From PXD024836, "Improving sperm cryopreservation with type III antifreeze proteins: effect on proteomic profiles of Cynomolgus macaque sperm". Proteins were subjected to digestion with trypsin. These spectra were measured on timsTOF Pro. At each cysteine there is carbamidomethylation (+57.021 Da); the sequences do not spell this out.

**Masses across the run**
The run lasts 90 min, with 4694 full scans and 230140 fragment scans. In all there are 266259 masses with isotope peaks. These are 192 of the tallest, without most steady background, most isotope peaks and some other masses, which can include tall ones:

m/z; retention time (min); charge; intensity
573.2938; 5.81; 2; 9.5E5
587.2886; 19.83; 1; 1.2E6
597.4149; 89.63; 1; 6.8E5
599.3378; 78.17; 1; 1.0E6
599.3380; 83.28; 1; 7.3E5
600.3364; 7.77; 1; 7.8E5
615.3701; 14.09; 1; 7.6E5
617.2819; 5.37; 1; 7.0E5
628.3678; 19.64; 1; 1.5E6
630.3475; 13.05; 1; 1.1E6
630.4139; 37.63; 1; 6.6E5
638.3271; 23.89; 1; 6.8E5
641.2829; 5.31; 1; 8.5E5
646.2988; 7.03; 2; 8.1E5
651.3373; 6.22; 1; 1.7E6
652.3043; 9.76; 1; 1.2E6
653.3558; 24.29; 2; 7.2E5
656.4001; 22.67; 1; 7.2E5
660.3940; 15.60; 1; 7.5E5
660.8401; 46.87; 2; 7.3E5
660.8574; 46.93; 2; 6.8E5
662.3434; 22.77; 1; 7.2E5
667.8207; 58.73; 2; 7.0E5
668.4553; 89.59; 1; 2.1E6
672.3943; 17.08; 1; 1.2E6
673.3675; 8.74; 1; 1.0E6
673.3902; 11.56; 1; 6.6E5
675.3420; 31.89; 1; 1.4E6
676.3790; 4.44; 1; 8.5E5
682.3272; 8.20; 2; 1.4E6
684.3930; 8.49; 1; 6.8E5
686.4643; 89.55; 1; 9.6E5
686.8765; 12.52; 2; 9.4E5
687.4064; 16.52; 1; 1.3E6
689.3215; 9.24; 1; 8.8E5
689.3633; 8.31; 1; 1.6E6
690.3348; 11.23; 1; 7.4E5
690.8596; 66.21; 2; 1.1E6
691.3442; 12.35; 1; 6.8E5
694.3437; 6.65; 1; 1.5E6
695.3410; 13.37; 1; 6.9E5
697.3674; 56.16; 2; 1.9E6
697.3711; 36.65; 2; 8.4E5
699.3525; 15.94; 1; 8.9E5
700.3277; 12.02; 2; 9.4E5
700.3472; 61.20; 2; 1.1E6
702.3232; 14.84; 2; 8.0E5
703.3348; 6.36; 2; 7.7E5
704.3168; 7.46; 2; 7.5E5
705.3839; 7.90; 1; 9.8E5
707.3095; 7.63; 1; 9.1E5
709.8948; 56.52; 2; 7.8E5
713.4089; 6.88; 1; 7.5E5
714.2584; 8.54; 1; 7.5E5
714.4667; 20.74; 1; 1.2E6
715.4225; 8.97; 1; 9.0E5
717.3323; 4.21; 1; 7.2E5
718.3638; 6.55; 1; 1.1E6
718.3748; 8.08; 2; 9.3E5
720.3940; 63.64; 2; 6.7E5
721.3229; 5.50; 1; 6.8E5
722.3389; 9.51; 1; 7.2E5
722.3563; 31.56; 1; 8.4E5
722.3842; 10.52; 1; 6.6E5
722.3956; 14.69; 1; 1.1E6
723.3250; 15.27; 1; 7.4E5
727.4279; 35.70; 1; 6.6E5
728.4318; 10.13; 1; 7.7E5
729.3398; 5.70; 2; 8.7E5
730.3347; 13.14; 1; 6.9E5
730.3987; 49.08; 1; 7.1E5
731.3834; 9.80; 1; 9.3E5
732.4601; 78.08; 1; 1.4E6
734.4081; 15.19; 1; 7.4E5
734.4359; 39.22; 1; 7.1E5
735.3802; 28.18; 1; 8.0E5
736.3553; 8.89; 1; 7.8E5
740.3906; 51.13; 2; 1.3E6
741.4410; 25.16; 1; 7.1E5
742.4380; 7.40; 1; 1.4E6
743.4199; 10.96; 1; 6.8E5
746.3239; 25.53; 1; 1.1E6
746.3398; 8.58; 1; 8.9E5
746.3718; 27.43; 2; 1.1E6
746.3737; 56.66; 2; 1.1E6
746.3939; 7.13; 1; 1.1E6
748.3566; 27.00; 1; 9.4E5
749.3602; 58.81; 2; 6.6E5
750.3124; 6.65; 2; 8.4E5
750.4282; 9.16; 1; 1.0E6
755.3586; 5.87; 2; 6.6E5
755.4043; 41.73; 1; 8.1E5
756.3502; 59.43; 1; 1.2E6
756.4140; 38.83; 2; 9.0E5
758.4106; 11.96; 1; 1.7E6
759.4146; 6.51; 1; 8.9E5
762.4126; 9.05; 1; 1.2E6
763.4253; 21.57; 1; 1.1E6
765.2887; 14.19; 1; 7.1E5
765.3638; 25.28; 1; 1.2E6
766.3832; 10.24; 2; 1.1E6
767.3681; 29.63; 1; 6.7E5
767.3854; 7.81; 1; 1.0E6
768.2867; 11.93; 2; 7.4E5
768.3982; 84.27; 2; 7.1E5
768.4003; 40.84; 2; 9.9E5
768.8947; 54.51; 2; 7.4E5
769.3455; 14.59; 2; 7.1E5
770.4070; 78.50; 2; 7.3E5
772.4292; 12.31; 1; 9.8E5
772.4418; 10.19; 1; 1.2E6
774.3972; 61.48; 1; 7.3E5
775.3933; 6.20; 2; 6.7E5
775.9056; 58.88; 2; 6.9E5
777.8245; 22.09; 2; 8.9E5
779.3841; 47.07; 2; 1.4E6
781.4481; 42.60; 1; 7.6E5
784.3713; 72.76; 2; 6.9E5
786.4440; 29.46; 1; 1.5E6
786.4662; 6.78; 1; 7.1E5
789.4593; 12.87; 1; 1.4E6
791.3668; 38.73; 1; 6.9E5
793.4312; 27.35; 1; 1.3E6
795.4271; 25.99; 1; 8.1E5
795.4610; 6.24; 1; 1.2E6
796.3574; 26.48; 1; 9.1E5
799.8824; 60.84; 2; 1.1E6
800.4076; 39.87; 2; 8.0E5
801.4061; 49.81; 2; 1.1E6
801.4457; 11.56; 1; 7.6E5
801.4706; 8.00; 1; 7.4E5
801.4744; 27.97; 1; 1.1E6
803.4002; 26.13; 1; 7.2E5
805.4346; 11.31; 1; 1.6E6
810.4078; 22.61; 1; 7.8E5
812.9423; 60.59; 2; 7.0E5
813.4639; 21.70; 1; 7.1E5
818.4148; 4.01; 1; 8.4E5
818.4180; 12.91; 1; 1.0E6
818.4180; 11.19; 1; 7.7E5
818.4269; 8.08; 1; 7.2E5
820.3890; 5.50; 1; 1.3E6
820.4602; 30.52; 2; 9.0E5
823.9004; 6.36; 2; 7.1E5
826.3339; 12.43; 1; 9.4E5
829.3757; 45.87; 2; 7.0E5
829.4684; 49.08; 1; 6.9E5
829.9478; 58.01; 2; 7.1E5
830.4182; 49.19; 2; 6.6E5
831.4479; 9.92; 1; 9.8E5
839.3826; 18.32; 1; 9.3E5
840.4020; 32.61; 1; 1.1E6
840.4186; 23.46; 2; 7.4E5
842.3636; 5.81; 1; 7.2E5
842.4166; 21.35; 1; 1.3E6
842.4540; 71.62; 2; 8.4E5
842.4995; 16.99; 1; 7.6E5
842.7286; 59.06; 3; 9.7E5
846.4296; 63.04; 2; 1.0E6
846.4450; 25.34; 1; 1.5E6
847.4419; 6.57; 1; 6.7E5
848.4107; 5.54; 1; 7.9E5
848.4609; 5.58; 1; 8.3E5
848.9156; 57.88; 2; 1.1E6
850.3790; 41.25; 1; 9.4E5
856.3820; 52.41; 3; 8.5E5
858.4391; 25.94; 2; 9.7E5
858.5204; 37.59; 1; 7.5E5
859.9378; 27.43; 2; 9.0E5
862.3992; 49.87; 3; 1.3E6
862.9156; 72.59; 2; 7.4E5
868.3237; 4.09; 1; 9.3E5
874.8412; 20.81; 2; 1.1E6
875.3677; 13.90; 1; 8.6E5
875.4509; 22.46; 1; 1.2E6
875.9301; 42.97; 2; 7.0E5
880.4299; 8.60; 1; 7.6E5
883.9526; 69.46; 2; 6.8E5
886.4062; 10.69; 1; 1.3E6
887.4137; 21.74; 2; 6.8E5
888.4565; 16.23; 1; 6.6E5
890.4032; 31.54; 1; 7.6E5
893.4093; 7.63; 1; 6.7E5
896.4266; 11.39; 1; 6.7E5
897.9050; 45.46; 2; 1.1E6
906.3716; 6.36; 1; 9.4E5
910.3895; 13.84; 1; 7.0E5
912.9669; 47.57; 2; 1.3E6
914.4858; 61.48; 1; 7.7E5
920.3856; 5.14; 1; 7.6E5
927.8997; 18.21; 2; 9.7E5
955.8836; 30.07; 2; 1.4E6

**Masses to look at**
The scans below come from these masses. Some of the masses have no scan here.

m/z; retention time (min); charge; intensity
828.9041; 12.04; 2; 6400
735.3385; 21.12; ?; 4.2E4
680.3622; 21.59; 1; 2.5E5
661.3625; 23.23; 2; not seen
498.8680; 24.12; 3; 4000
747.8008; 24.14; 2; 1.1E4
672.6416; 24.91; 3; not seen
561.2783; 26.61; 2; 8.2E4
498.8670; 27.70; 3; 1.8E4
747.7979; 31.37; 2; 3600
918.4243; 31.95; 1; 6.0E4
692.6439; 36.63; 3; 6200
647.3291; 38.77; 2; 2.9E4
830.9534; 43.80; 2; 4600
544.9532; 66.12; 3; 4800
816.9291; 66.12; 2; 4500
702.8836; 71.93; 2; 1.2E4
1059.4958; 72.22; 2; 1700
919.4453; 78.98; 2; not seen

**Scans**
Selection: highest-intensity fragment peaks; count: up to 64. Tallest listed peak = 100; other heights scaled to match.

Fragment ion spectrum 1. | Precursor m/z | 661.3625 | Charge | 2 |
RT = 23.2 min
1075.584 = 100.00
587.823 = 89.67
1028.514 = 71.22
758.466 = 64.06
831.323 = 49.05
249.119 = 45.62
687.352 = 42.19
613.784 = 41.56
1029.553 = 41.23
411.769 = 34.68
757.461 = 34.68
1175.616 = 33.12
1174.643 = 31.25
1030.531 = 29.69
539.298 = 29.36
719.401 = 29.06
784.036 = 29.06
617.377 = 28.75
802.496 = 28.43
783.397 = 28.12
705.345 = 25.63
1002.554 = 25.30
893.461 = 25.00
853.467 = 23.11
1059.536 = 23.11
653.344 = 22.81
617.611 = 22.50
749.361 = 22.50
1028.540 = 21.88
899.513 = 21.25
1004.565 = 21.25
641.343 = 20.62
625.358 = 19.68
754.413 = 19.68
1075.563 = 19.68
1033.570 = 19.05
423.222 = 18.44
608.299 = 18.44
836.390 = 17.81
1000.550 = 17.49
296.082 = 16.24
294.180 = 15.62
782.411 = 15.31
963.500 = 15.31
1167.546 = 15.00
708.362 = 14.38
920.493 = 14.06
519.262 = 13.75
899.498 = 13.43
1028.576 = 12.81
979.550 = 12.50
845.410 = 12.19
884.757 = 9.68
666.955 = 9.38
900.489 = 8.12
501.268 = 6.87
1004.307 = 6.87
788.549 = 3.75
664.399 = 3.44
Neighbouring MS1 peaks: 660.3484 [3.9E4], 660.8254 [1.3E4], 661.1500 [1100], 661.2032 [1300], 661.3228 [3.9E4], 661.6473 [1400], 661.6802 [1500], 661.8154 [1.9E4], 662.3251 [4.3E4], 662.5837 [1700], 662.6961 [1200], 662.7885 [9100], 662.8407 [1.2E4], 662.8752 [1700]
Annotation: 294.180 y(2); 423.222 y(3); 519.262 y(4)-H2O; 587.823 y(10)^2; 608.299 y(5); 617.377 b(5); 687.352 y(6)-H2O; 705.345 y(6); 899.513 b(8); 1000.550 a(9); 1028.540 b(9); 1075.584 y(9); 1174.643 y(10); 1175.616 b(10)
ID: FVITRPANEFK [very strong]

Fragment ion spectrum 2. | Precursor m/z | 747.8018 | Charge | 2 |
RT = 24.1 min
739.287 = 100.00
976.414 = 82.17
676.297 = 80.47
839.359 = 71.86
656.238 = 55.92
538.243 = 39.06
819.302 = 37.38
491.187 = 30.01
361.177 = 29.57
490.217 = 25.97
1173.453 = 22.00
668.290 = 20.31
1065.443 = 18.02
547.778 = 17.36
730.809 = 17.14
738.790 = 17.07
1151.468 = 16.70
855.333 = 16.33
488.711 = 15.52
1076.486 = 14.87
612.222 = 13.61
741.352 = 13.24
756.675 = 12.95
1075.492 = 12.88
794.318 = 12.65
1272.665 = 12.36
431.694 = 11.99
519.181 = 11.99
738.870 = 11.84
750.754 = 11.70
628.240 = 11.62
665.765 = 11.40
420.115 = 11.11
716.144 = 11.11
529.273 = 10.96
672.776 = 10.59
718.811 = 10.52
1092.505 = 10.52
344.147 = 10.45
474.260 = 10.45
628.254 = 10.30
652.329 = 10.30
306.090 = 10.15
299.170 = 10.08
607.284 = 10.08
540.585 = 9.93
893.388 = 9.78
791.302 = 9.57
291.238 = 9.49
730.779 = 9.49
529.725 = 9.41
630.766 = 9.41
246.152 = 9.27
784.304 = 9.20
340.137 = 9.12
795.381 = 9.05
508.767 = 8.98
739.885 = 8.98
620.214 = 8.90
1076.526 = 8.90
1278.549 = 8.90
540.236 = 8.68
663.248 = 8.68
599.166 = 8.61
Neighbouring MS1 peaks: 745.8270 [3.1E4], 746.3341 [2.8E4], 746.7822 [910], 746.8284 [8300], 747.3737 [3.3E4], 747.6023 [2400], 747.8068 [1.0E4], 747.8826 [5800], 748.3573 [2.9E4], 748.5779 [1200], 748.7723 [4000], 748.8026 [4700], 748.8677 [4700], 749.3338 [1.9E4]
Annotation: 344.147 y(3)-NH3; 361.177 y(3); 420.115 b(4); 488.711 y(7)^2; 490.217 y(4); 491.187 a(5); 519.181 b(5); 529.725 y(8)-NH3^2; 538.243 y(8)^2; 628.240 a(6); 630.766 y(10)-NH3^2; 656.238 b(6); 676.297 y(5); 738.790 precursor-H2O^2; 739.287 precursor-NH3^2; 791.302 a(7); 819.302 b(7); 839.359 y(6); 976.414 y(7); 1075.492 y(8)
ID: CGSDVHYWEEGR [very strong]

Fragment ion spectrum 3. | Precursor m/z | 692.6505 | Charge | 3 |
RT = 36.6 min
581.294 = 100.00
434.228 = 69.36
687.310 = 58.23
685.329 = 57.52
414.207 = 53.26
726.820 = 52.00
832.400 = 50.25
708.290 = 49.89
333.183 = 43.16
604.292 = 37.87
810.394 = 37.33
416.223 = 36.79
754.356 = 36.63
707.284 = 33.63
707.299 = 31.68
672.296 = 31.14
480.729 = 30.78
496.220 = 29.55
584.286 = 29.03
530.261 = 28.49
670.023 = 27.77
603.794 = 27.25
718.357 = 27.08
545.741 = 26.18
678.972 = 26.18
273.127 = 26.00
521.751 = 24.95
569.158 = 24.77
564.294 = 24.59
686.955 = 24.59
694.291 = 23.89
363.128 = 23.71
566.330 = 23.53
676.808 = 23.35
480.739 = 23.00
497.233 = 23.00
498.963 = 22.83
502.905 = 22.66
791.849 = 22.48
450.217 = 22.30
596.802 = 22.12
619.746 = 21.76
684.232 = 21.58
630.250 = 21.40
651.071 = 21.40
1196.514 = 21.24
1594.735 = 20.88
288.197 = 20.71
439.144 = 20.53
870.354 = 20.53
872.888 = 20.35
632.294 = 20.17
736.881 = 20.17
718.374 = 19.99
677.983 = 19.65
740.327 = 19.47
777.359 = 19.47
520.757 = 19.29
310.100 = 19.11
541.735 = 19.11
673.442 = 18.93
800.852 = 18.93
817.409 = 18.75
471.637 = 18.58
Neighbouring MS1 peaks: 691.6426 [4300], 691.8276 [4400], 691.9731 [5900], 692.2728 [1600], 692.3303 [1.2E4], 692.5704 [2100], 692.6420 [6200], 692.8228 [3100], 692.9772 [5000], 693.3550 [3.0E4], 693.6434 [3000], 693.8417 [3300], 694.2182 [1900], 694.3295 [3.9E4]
Annotation: no assignments
ID: no confident match

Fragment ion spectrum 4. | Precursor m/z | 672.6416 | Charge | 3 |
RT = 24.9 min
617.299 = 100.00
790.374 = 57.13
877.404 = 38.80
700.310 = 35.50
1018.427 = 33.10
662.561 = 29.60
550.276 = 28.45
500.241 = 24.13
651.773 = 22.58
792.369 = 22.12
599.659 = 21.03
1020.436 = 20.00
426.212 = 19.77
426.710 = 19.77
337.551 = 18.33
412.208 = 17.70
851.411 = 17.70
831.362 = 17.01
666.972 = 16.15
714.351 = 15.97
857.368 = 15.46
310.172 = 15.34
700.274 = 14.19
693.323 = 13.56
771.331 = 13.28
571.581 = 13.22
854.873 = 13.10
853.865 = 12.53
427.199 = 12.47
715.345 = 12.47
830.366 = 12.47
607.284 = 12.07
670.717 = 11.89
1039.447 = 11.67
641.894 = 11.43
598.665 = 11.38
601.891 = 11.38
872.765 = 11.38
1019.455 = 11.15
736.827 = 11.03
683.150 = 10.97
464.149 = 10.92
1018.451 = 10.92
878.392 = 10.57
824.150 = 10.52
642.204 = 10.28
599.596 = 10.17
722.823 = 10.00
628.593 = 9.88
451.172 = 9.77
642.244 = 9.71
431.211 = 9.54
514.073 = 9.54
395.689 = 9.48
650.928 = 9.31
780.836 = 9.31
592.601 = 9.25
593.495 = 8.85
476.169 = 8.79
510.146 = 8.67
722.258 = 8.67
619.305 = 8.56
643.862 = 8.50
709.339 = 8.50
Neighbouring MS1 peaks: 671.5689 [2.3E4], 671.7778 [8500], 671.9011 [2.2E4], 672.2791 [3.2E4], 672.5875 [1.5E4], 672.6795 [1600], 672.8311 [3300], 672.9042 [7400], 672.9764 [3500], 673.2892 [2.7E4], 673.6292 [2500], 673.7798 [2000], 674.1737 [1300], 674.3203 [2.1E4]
Annotation: 310.172 y(2); 426.212 b(7)^2; 426.710 b(7)^2 iso1; 550.276 b(9)^2; 617.299 b(5); 666.972 precursor-NH3^3; 700.310 y(12)^2; 714.351 b(6); 715.345 y(6); 736.827 b(13)^2; 771.331 b(14)-H2O^2; 830.366 y(7); 851.411 b(7); 853.865 b(15)^2; 1018.451 y(9); 1019.455 y(9) iso1
ID: FRPSEPHFTSDGNSFYK [very strong]

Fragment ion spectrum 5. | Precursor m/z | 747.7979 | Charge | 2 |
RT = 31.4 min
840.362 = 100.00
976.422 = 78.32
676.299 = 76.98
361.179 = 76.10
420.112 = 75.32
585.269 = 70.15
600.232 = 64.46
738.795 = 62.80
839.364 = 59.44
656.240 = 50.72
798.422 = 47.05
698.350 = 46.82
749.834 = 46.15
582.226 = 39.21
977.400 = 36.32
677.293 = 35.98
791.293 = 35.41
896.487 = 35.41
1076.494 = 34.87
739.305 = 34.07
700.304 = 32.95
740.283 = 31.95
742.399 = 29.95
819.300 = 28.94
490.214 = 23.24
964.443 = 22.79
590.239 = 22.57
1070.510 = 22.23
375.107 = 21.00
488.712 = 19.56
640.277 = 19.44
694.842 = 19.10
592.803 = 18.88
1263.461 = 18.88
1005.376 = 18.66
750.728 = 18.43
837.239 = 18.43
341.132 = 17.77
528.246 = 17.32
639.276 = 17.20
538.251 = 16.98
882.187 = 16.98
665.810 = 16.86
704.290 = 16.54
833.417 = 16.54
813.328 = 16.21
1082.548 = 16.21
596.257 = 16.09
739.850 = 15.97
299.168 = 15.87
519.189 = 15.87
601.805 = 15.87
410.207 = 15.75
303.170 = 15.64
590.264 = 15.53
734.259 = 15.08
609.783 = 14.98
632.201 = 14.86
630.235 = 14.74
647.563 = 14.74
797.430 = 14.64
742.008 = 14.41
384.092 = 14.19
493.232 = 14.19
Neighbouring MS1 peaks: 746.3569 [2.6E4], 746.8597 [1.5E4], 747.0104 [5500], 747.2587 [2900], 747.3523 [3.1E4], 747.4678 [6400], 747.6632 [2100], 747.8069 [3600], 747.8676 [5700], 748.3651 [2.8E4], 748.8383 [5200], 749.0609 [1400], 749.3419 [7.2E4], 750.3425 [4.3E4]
The same precursor as scan 2, but 7 min later. Recurring here: scan 2's b(7), y(3), y(4), y(5), y(6), y(7), y(7)^2 and y(8)^2.
Annotation: 361.179 y(3); 420.112 b(4); 488.712 y(7)^2; 490.214 y(4); 519.189 b(5); 538.251 y(8)^2; 639.276 y(10)^2; 656.240 b(6); 676.299 y(5); 738.795 precursor-H2O^2; 819.300 b(7); 839.364 y(6); 976.422 y(7); 1005.376 b(8); 1263.461 b(10)
ID: CGSDVHYWEEGR [very strong]

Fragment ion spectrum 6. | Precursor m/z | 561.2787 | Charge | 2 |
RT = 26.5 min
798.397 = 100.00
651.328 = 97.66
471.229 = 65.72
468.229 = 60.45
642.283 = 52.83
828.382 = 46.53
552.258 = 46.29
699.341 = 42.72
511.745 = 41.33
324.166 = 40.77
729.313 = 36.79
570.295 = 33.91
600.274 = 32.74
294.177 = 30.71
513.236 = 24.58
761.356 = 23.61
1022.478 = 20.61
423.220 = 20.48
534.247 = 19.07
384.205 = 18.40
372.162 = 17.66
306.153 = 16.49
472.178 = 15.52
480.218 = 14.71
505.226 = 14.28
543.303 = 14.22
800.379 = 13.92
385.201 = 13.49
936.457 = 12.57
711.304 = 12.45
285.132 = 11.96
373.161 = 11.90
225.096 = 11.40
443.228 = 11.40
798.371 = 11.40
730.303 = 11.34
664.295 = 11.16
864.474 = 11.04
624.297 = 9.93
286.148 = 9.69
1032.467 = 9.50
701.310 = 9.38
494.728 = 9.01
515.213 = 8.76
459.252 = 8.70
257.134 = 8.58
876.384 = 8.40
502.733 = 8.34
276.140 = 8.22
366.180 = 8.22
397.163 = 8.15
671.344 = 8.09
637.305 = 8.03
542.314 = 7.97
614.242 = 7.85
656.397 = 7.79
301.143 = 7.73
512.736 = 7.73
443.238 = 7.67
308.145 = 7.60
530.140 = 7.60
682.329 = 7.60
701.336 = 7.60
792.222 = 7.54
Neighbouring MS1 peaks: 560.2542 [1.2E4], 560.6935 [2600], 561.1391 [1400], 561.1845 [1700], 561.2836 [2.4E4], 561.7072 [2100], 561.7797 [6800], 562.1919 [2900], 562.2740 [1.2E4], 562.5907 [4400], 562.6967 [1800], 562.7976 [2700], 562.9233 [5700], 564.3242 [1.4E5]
Annotation: 225.096 int SH; 285.132 int HF; 294.177 y(2); 306.153 b(3)-H2O; 324.166 b(3); 372.162 int SHF; 423.220 y(3); 443.238 a(4); 468.229 y(7)^2; 471.229 b(4); 502.733 y(8)-H2O^2; 505.226 int FVEE; 511.745 y(8)^2; 534.247 y(4)-H2O; 552.258 y(4); 570.295 b(5); 651.328 y(5); 671.344 a(6); 699.341 b(6); 798.397 y(6); 800.379 a(7); 828.382 b(7); 1022.478 y(8)
ID: VSHFVEEFK [very strong]

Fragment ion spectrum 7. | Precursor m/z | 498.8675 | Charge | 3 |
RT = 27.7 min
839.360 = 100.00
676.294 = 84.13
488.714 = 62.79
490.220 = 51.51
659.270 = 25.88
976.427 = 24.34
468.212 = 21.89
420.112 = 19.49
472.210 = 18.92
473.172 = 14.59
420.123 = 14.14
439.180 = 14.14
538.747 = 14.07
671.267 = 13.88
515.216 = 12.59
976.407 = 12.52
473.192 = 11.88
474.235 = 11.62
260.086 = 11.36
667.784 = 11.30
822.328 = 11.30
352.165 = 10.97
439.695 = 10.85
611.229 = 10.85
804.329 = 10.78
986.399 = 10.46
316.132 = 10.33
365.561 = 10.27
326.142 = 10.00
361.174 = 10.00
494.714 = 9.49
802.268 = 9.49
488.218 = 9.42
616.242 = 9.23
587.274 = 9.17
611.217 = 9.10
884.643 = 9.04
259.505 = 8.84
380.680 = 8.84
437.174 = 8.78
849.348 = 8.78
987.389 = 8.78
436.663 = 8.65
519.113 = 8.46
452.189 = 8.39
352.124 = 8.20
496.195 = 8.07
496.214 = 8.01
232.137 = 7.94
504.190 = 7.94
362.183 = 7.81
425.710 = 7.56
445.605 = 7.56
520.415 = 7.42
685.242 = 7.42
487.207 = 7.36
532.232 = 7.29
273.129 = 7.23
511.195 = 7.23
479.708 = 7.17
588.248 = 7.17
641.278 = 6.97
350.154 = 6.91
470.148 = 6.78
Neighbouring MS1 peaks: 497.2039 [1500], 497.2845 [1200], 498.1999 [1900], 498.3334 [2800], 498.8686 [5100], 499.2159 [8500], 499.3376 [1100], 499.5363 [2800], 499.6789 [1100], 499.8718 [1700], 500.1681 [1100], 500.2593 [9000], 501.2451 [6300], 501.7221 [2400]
Same neutral mass as scan 5, at another charge, but 4 min earlier. Shared peaks include that scan's b(4), y(3), y(4), y(5), y(6), y(7) and y(7)^2.
Annotation: 232.137 y(2); 260.086 int GSD; 361.174 y(3); 420.112 b(4); 472.210 y(4)-H2O; 473.192 y(4)-NH3; 479.708 y(7)-H2O^2; 487.207 int HYW; 488.714 y(7)^2; 490.220 y(4); 515.216 int DVHY; 616.242 int HYWE; 659.270 y(5)-NH3; 667.784 y(11)^2; 676.294 y(5); 822.328 y(6)-NH3; 839.360 y(6); 976.427 y(7)
ID: CGSDVHYWEEGR [very strong]

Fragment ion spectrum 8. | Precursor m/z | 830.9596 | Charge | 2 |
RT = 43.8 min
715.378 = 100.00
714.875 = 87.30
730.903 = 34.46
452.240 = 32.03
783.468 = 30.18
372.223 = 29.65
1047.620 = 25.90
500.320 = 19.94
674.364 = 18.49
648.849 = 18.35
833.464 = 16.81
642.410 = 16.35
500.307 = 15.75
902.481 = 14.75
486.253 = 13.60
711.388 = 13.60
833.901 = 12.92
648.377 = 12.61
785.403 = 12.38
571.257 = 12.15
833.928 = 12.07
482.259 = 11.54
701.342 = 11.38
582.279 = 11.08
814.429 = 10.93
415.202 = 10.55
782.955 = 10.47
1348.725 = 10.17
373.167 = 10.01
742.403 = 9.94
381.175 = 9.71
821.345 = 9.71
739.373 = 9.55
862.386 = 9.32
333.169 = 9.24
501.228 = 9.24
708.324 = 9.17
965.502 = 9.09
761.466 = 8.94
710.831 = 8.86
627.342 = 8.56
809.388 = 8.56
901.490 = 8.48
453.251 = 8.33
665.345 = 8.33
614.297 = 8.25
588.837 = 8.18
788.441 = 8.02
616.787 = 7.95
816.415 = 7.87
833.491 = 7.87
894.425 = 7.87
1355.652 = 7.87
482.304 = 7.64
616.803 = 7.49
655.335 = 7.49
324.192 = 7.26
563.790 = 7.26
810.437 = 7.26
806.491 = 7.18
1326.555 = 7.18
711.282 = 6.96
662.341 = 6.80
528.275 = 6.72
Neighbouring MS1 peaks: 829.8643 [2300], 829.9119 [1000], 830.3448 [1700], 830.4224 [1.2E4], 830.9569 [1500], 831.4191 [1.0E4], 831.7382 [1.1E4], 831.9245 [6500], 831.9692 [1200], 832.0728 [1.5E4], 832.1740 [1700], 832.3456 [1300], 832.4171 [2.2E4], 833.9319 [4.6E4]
Annotation: 372.223 y(3); 482.304 y(4)-H2O; 486.253 b(5); 500.320 y(4); 674.364 y(12)^2; 701.342 b(7); 730.903 y(13)^2; 814.429 b(8); 1047.620 y(9)
ID: SIIGDQSISLFKPQK [very strong]

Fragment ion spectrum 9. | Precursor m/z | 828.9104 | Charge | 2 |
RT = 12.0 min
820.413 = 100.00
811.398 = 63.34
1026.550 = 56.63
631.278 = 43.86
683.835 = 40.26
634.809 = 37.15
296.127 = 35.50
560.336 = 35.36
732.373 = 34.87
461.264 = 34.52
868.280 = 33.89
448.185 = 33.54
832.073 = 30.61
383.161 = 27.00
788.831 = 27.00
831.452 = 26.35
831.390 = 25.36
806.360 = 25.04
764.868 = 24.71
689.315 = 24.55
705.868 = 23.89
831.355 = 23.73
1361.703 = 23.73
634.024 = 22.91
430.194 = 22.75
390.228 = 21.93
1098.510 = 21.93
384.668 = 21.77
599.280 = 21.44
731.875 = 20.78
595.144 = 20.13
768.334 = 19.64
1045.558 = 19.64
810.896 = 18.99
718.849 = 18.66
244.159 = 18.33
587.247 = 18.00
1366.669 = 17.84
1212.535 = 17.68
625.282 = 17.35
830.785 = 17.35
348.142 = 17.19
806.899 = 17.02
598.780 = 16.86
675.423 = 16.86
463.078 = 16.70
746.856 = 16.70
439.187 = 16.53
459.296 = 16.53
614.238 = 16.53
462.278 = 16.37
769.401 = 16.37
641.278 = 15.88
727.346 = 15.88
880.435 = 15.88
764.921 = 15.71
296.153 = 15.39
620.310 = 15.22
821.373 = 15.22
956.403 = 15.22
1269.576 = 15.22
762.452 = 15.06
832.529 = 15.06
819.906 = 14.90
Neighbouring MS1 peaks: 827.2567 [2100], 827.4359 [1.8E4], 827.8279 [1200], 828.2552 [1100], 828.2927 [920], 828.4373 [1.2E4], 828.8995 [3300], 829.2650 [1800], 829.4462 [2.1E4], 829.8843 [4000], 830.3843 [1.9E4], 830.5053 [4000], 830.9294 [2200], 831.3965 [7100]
Annotation: 296.127 b(3); 383.161 b(4); 390.228 y(4); 461.264 y(5); 560.336 y(6); 598.780 b(11)^2; 599.280 b(11)^2 iso1; 631.278 b(6); 683.835 b(13)^2; 727.346 b(14)^2; 731.875 y(14)^2; 732.373 y(14)^2 iso1; 746.856 b(15)-H2O^2; 768.334 b(7); 819.906 precursor-H2O^2; 820.413 precursor-NH3^2; 1026.550 y(10); 1361.703 y(13); 1366.669 b(13)
ID: GHTSTFHESIVAVSGK [very strong]

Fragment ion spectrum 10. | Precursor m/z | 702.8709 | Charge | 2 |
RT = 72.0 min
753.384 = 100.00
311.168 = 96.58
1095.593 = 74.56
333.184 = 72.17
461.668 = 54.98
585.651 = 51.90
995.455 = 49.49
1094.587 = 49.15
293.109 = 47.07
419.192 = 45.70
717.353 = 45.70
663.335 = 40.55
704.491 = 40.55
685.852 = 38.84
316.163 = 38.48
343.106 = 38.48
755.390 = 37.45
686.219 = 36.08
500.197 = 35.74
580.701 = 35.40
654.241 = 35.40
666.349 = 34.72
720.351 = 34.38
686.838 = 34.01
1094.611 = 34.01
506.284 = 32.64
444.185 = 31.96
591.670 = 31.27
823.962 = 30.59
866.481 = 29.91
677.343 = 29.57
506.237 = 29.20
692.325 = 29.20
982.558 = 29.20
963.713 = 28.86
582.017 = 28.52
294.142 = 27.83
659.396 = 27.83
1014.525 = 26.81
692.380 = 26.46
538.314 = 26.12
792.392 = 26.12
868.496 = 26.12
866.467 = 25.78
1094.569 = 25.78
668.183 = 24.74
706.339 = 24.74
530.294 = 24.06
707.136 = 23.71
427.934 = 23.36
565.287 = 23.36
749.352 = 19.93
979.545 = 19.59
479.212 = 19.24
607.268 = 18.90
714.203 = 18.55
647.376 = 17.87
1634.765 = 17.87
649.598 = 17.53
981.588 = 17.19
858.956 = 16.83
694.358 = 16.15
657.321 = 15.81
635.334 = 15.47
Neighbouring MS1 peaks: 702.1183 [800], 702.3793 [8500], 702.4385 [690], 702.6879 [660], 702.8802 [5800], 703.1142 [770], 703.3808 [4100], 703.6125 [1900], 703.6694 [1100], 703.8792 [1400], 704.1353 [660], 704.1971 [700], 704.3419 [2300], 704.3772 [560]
Annotation: 294.142 b(3)-NH3; 311.168 b(3); 316.163 y(2)-NH3; 333.184 y(2); 635.334 b(6)-NH3; 666.349 y(5); 694.358 precursor-NH3^2; 753.384 y(6); 866.481 y(7); 979.545 y(8); 1094.587 y(9)
ID: NPVDILSYVAWK [strong]

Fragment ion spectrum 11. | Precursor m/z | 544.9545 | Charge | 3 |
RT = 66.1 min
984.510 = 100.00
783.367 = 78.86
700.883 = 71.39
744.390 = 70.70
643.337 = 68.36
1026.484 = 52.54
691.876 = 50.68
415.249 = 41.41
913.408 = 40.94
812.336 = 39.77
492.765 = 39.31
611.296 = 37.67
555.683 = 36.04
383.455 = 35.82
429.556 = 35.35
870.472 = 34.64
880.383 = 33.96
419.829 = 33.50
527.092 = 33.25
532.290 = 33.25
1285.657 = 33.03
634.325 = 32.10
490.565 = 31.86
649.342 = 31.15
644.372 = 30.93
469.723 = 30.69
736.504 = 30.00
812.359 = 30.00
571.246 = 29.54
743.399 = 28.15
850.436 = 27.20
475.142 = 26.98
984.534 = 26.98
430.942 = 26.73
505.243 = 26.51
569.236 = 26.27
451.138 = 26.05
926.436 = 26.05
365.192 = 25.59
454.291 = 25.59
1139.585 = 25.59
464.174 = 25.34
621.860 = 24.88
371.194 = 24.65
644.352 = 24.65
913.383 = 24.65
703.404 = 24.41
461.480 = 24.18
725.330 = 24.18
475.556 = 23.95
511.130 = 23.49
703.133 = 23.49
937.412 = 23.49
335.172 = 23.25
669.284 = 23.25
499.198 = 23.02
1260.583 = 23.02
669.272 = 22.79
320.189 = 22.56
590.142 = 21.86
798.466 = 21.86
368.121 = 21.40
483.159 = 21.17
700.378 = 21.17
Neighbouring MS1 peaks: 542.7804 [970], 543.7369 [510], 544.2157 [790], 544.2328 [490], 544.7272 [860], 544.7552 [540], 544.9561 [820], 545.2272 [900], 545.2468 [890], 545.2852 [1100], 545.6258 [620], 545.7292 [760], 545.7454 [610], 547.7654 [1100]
Annotation: 320.189 a(3); 492.765 y(8)^2; 634.325 y(11)-H2O^2; 643.337 y(11)^2; 649.342 b(6); 743.399 y(13)^2; 984.510 y(8); 1260.583 b(11); 1285.657 y(11)
ID: FSITSIDHDLMLIK [strong]

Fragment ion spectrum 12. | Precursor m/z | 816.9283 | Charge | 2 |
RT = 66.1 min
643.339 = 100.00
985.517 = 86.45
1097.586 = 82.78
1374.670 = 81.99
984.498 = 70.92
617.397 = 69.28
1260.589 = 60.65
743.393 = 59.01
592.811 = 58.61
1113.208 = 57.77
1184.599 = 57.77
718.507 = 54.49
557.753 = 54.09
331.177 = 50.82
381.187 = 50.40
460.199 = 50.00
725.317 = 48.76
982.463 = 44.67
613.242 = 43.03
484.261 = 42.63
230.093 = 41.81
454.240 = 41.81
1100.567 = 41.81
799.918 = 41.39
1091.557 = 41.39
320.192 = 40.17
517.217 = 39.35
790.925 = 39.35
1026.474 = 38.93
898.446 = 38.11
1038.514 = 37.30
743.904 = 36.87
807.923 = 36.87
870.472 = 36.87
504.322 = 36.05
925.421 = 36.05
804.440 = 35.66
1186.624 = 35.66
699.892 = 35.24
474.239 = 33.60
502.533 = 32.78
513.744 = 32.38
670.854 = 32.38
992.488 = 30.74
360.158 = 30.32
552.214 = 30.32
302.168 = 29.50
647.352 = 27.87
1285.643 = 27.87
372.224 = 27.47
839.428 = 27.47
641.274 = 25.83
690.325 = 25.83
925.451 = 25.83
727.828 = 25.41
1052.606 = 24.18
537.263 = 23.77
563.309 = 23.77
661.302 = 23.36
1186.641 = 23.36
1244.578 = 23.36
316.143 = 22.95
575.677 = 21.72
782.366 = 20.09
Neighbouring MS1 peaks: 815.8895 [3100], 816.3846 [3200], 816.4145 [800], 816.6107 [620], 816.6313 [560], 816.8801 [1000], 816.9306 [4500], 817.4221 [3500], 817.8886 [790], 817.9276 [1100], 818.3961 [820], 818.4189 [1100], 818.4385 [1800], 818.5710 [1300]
The same neutral mass as scan 11, in a different charge state and at about the same time. Recurring here: scan 11's b(11), y(8), y(11), y(11)^2 and y(13)^2.
Annotation: 302.168 int SIT; 320.192 a(3); 360.158 int DLM; 504.322 y(4); 592.811 y(10)^2; 617.397 y(5); 643.339 y(11)^2; 699.892 y(12)^2; 743.393 y(13)^2; 807.923 precursor-H2O^2; 984.498 y(8); 1097.586 y(9); 1184.599 y(10); 1260.589 b(11); 1285.643 y(11)
ID: FSITSIDHDLMLIK [very strong]

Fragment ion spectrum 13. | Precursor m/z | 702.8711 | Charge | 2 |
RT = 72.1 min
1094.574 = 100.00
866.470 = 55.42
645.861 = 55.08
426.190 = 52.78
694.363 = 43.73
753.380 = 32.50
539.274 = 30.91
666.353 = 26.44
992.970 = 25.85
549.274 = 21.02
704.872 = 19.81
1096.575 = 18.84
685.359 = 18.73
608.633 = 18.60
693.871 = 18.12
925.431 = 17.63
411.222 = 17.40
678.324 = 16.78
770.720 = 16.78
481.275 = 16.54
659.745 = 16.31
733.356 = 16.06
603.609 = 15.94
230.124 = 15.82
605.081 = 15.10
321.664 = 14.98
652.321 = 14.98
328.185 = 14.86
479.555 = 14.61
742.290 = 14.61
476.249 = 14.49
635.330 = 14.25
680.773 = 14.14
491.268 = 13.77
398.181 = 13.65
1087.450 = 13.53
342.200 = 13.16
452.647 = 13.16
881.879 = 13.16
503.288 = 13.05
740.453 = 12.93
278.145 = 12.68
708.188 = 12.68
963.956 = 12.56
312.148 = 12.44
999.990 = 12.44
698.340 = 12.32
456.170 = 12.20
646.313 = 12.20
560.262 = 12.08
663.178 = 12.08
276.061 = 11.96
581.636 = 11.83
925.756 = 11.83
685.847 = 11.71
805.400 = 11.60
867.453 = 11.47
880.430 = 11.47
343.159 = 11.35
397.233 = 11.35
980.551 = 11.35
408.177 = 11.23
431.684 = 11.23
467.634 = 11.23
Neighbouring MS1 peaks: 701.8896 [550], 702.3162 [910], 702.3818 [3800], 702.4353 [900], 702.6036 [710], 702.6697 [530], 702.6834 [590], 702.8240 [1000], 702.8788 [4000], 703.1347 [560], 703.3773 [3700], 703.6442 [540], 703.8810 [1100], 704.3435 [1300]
Same precursor as scan 10 and at about the same time. Recurring here: scan 10's y(5), y(6), y(7) and y(9).
Annotation: 328.185 int VDI; 342.200 int DIL; 408.177 b(4)-H2O; 426.190 b(4); 481.275 y(8)-H2O^2; 503.288 y(4); 539.274 b(5); 635.330 b(6)-NH3; 645.861 y(11)^2; 666.353 y(5); 693.871 precursor-H2O^2; 694.363 precursor-NH3^2; 753.380 y(6); 866.470 y(7); 1094.574 y(9)
ID: NPVDILSYVAWK [strong]

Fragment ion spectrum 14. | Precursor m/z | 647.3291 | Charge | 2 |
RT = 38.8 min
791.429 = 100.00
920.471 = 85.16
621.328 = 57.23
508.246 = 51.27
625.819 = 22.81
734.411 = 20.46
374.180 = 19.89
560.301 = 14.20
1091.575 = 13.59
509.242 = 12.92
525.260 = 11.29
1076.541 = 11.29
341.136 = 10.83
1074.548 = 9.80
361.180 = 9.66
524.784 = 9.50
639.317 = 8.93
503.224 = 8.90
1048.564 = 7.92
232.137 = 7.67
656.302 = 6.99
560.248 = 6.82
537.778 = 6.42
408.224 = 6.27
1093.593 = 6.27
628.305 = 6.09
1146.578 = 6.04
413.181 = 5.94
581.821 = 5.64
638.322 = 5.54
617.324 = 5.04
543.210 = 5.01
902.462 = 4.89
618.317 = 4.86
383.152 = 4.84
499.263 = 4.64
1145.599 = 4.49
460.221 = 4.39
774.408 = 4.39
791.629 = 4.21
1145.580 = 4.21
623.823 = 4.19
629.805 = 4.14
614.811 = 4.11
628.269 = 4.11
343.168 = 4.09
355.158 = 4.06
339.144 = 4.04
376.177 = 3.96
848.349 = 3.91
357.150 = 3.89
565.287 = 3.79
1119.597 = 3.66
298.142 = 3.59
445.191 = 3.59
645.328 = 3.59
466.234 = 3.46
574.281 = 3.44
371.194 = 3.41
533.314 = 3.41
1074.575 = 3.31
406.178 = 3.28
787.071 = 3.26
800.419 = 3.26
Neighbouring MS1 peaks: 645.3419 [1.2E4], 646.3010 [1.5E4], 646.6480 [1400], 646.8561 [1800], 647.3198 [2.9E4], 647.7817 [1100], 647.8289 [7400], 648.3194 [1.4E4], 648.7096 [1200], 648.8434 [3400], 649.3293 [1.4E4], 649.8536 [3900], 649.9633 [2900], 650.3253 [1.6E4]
Annotation: 232.137 y(2); 343.168 y(3)-H2O; 357.150 b(3)-NH3; 361.180 y(3); 374.180 b(3); 503.224 b(4); 508.246 y(4); 524.784 y(9)^2; 543.210 b(5)-NH3; 560.248 b(5); 560.301 y(10)^2; 621.328 y(5); 638.322 precursor-H2O^2; 656.302 b(6)-NH3; 734.411 y(6); 774.408 y(7)-NH3; 791.429 y(7); 902.462 y(8)-H2O; 920.471 y(8); 1048.564 y(9); 1119.597 y(10)
ID: [Carbamyl]-MAKEGLLFEGR [weak]; or MAK[Carbamyl]EGLLFEGR [very weak]

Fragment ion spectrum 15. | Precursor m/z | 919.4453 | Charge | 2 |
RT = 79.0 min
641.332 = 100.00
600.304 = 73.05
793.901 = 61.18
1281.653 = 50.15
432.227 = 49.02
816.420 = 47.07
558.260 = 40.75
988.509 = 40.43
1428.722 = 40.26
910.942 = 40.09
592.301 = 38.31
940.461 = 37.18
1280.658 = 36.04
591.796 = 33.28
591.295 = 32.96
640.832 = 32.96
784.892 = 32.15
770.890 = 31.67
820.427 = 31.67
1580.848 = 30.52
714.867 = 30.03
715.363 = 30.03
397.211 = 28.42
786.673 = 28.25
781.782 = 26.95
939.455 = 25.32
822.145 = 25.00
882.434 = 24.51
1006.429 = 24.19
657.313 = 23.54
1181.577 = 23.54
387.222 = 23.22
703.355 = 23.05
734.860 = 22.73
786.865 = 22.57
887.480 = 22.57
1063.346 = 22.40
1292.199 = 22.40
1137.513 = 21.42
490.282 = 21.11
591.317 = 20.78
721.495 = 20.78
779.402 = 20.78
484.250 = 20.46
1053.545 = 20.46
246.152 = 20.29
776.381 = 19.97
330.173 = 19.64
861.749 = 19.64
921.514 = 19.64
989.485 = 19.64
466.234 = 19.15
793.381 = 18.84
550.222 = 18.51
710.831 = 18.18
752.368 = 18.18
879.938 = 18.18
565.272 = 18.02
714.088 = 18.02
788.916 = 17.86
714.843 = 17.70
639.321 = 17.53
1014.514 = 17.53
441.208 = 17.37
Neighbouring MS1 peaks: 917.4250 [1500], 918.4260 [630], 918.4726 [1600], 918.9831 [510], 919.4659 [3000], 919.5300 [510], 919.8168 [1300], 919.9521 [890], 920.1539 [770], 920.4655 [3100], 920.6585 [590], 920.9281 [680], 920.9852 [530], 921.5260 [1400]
Annotation: 600.304 b(7); 639.321 b(8)-H2O; 657.313 y(6); 793.381 b(10)-H2O; 882.434 b(11); 910.942 precursor-NH3^2; 939.455 b(12); 1181.577 b(14); 1280.658 b(15); 1281.653 b(15) iso1
ID: LGFGGPAGPGAGLEVFGTAY [moderate]

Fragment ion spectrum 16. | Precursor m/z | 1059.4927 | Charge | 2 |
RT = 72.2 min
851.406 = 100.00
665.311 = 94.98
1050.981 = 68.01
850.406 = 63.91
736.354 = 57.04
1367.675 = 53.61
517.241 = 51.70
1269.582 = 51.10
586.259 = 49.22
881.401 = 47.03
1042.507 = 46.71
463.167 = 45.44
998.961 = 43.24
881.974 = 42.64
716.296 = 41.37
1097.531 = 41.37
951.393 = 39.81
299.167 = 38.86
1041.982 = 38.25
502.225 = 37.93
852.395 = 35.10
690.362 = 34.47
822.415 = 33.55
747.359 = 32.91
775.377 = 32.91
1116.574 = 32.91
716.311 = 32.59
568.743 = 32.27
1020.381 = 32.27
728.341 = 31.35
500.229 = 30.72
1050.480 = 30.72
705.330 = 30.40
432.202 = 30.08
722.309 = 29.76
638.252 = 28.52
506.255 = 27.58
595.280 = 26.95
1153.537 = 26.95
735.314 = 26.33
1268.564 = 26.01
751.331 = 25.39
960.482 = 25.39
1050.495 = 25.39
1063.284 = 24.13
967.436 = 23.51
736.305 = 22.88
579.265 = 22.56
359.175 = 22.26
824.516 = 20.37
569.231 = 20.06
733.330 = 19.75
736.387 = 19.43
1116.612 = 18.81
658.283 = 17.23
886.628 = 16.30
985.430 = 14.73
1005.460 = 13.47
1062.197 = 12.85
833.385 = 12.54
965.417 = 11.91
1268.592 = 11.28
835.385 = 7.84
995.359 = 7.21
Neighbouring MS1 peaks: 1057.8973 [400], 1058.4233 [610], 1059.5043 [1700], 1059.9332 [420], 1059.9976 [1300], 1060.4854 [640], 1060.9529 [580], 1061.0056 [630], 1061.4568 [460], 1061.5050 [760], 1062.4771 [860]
Annotation: 299.167 int NLA; 359.175 b(3); 517.241 b(5); 586.259 b(6)-H2O; 665.311 y(6); 733.330 b(7)-H2O; 736.354 y(7); 751.331 b(7); 822.415 a(8); 833.385 b(8)-NH3; 850.406 b(8); 965.417 b(9); 1050.495 precursor-H2O^2; 1050.981 precursor-NH3^2; 1153.537 y(11); 1268.592 b(12); 1367.675 y(13)
ID: MNLASSFVN[Deamidated]GFVNAAFGQDK [weak]

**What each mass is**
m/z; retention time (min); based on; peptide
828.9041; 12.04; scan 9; GHTSTFHESIVAVSGK
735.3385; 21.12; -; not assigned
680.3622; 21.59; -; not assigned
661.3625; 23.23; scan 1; FVITRPANEFK
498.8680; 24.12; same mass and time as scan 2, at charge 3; CGSDVHYWEEGR
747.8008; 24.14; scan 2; CGSDVHYWEEGR
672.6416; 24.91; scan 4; FRPSEPHFTSDGNSFYK
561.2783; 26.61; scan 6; VSHFVEEFK
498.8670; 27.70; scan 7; CGSDVHYWEEGR
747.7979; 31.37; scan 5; CGSDVHYWEEGR
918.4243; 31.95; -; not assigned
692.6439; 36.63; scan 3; not assigned
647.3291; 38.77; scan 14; [Carbamyl]-MAKEGLLFEGR (site uncertain)
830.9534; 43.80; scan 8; SIIGDQSISLFKPQK
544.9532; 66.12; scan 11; FSITSIDHDLMLIK
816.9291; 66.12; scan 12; FSITSIDHDLMLIK
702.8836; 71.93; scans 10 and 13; NPVDILSYVAWK
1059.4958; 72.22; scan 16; MNLASSFVN[Deamidated]GFVNAAFGQDK (uncertain)
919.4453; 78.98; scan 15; LGFGGPAGPGAGLEVFGTAY (uncertain)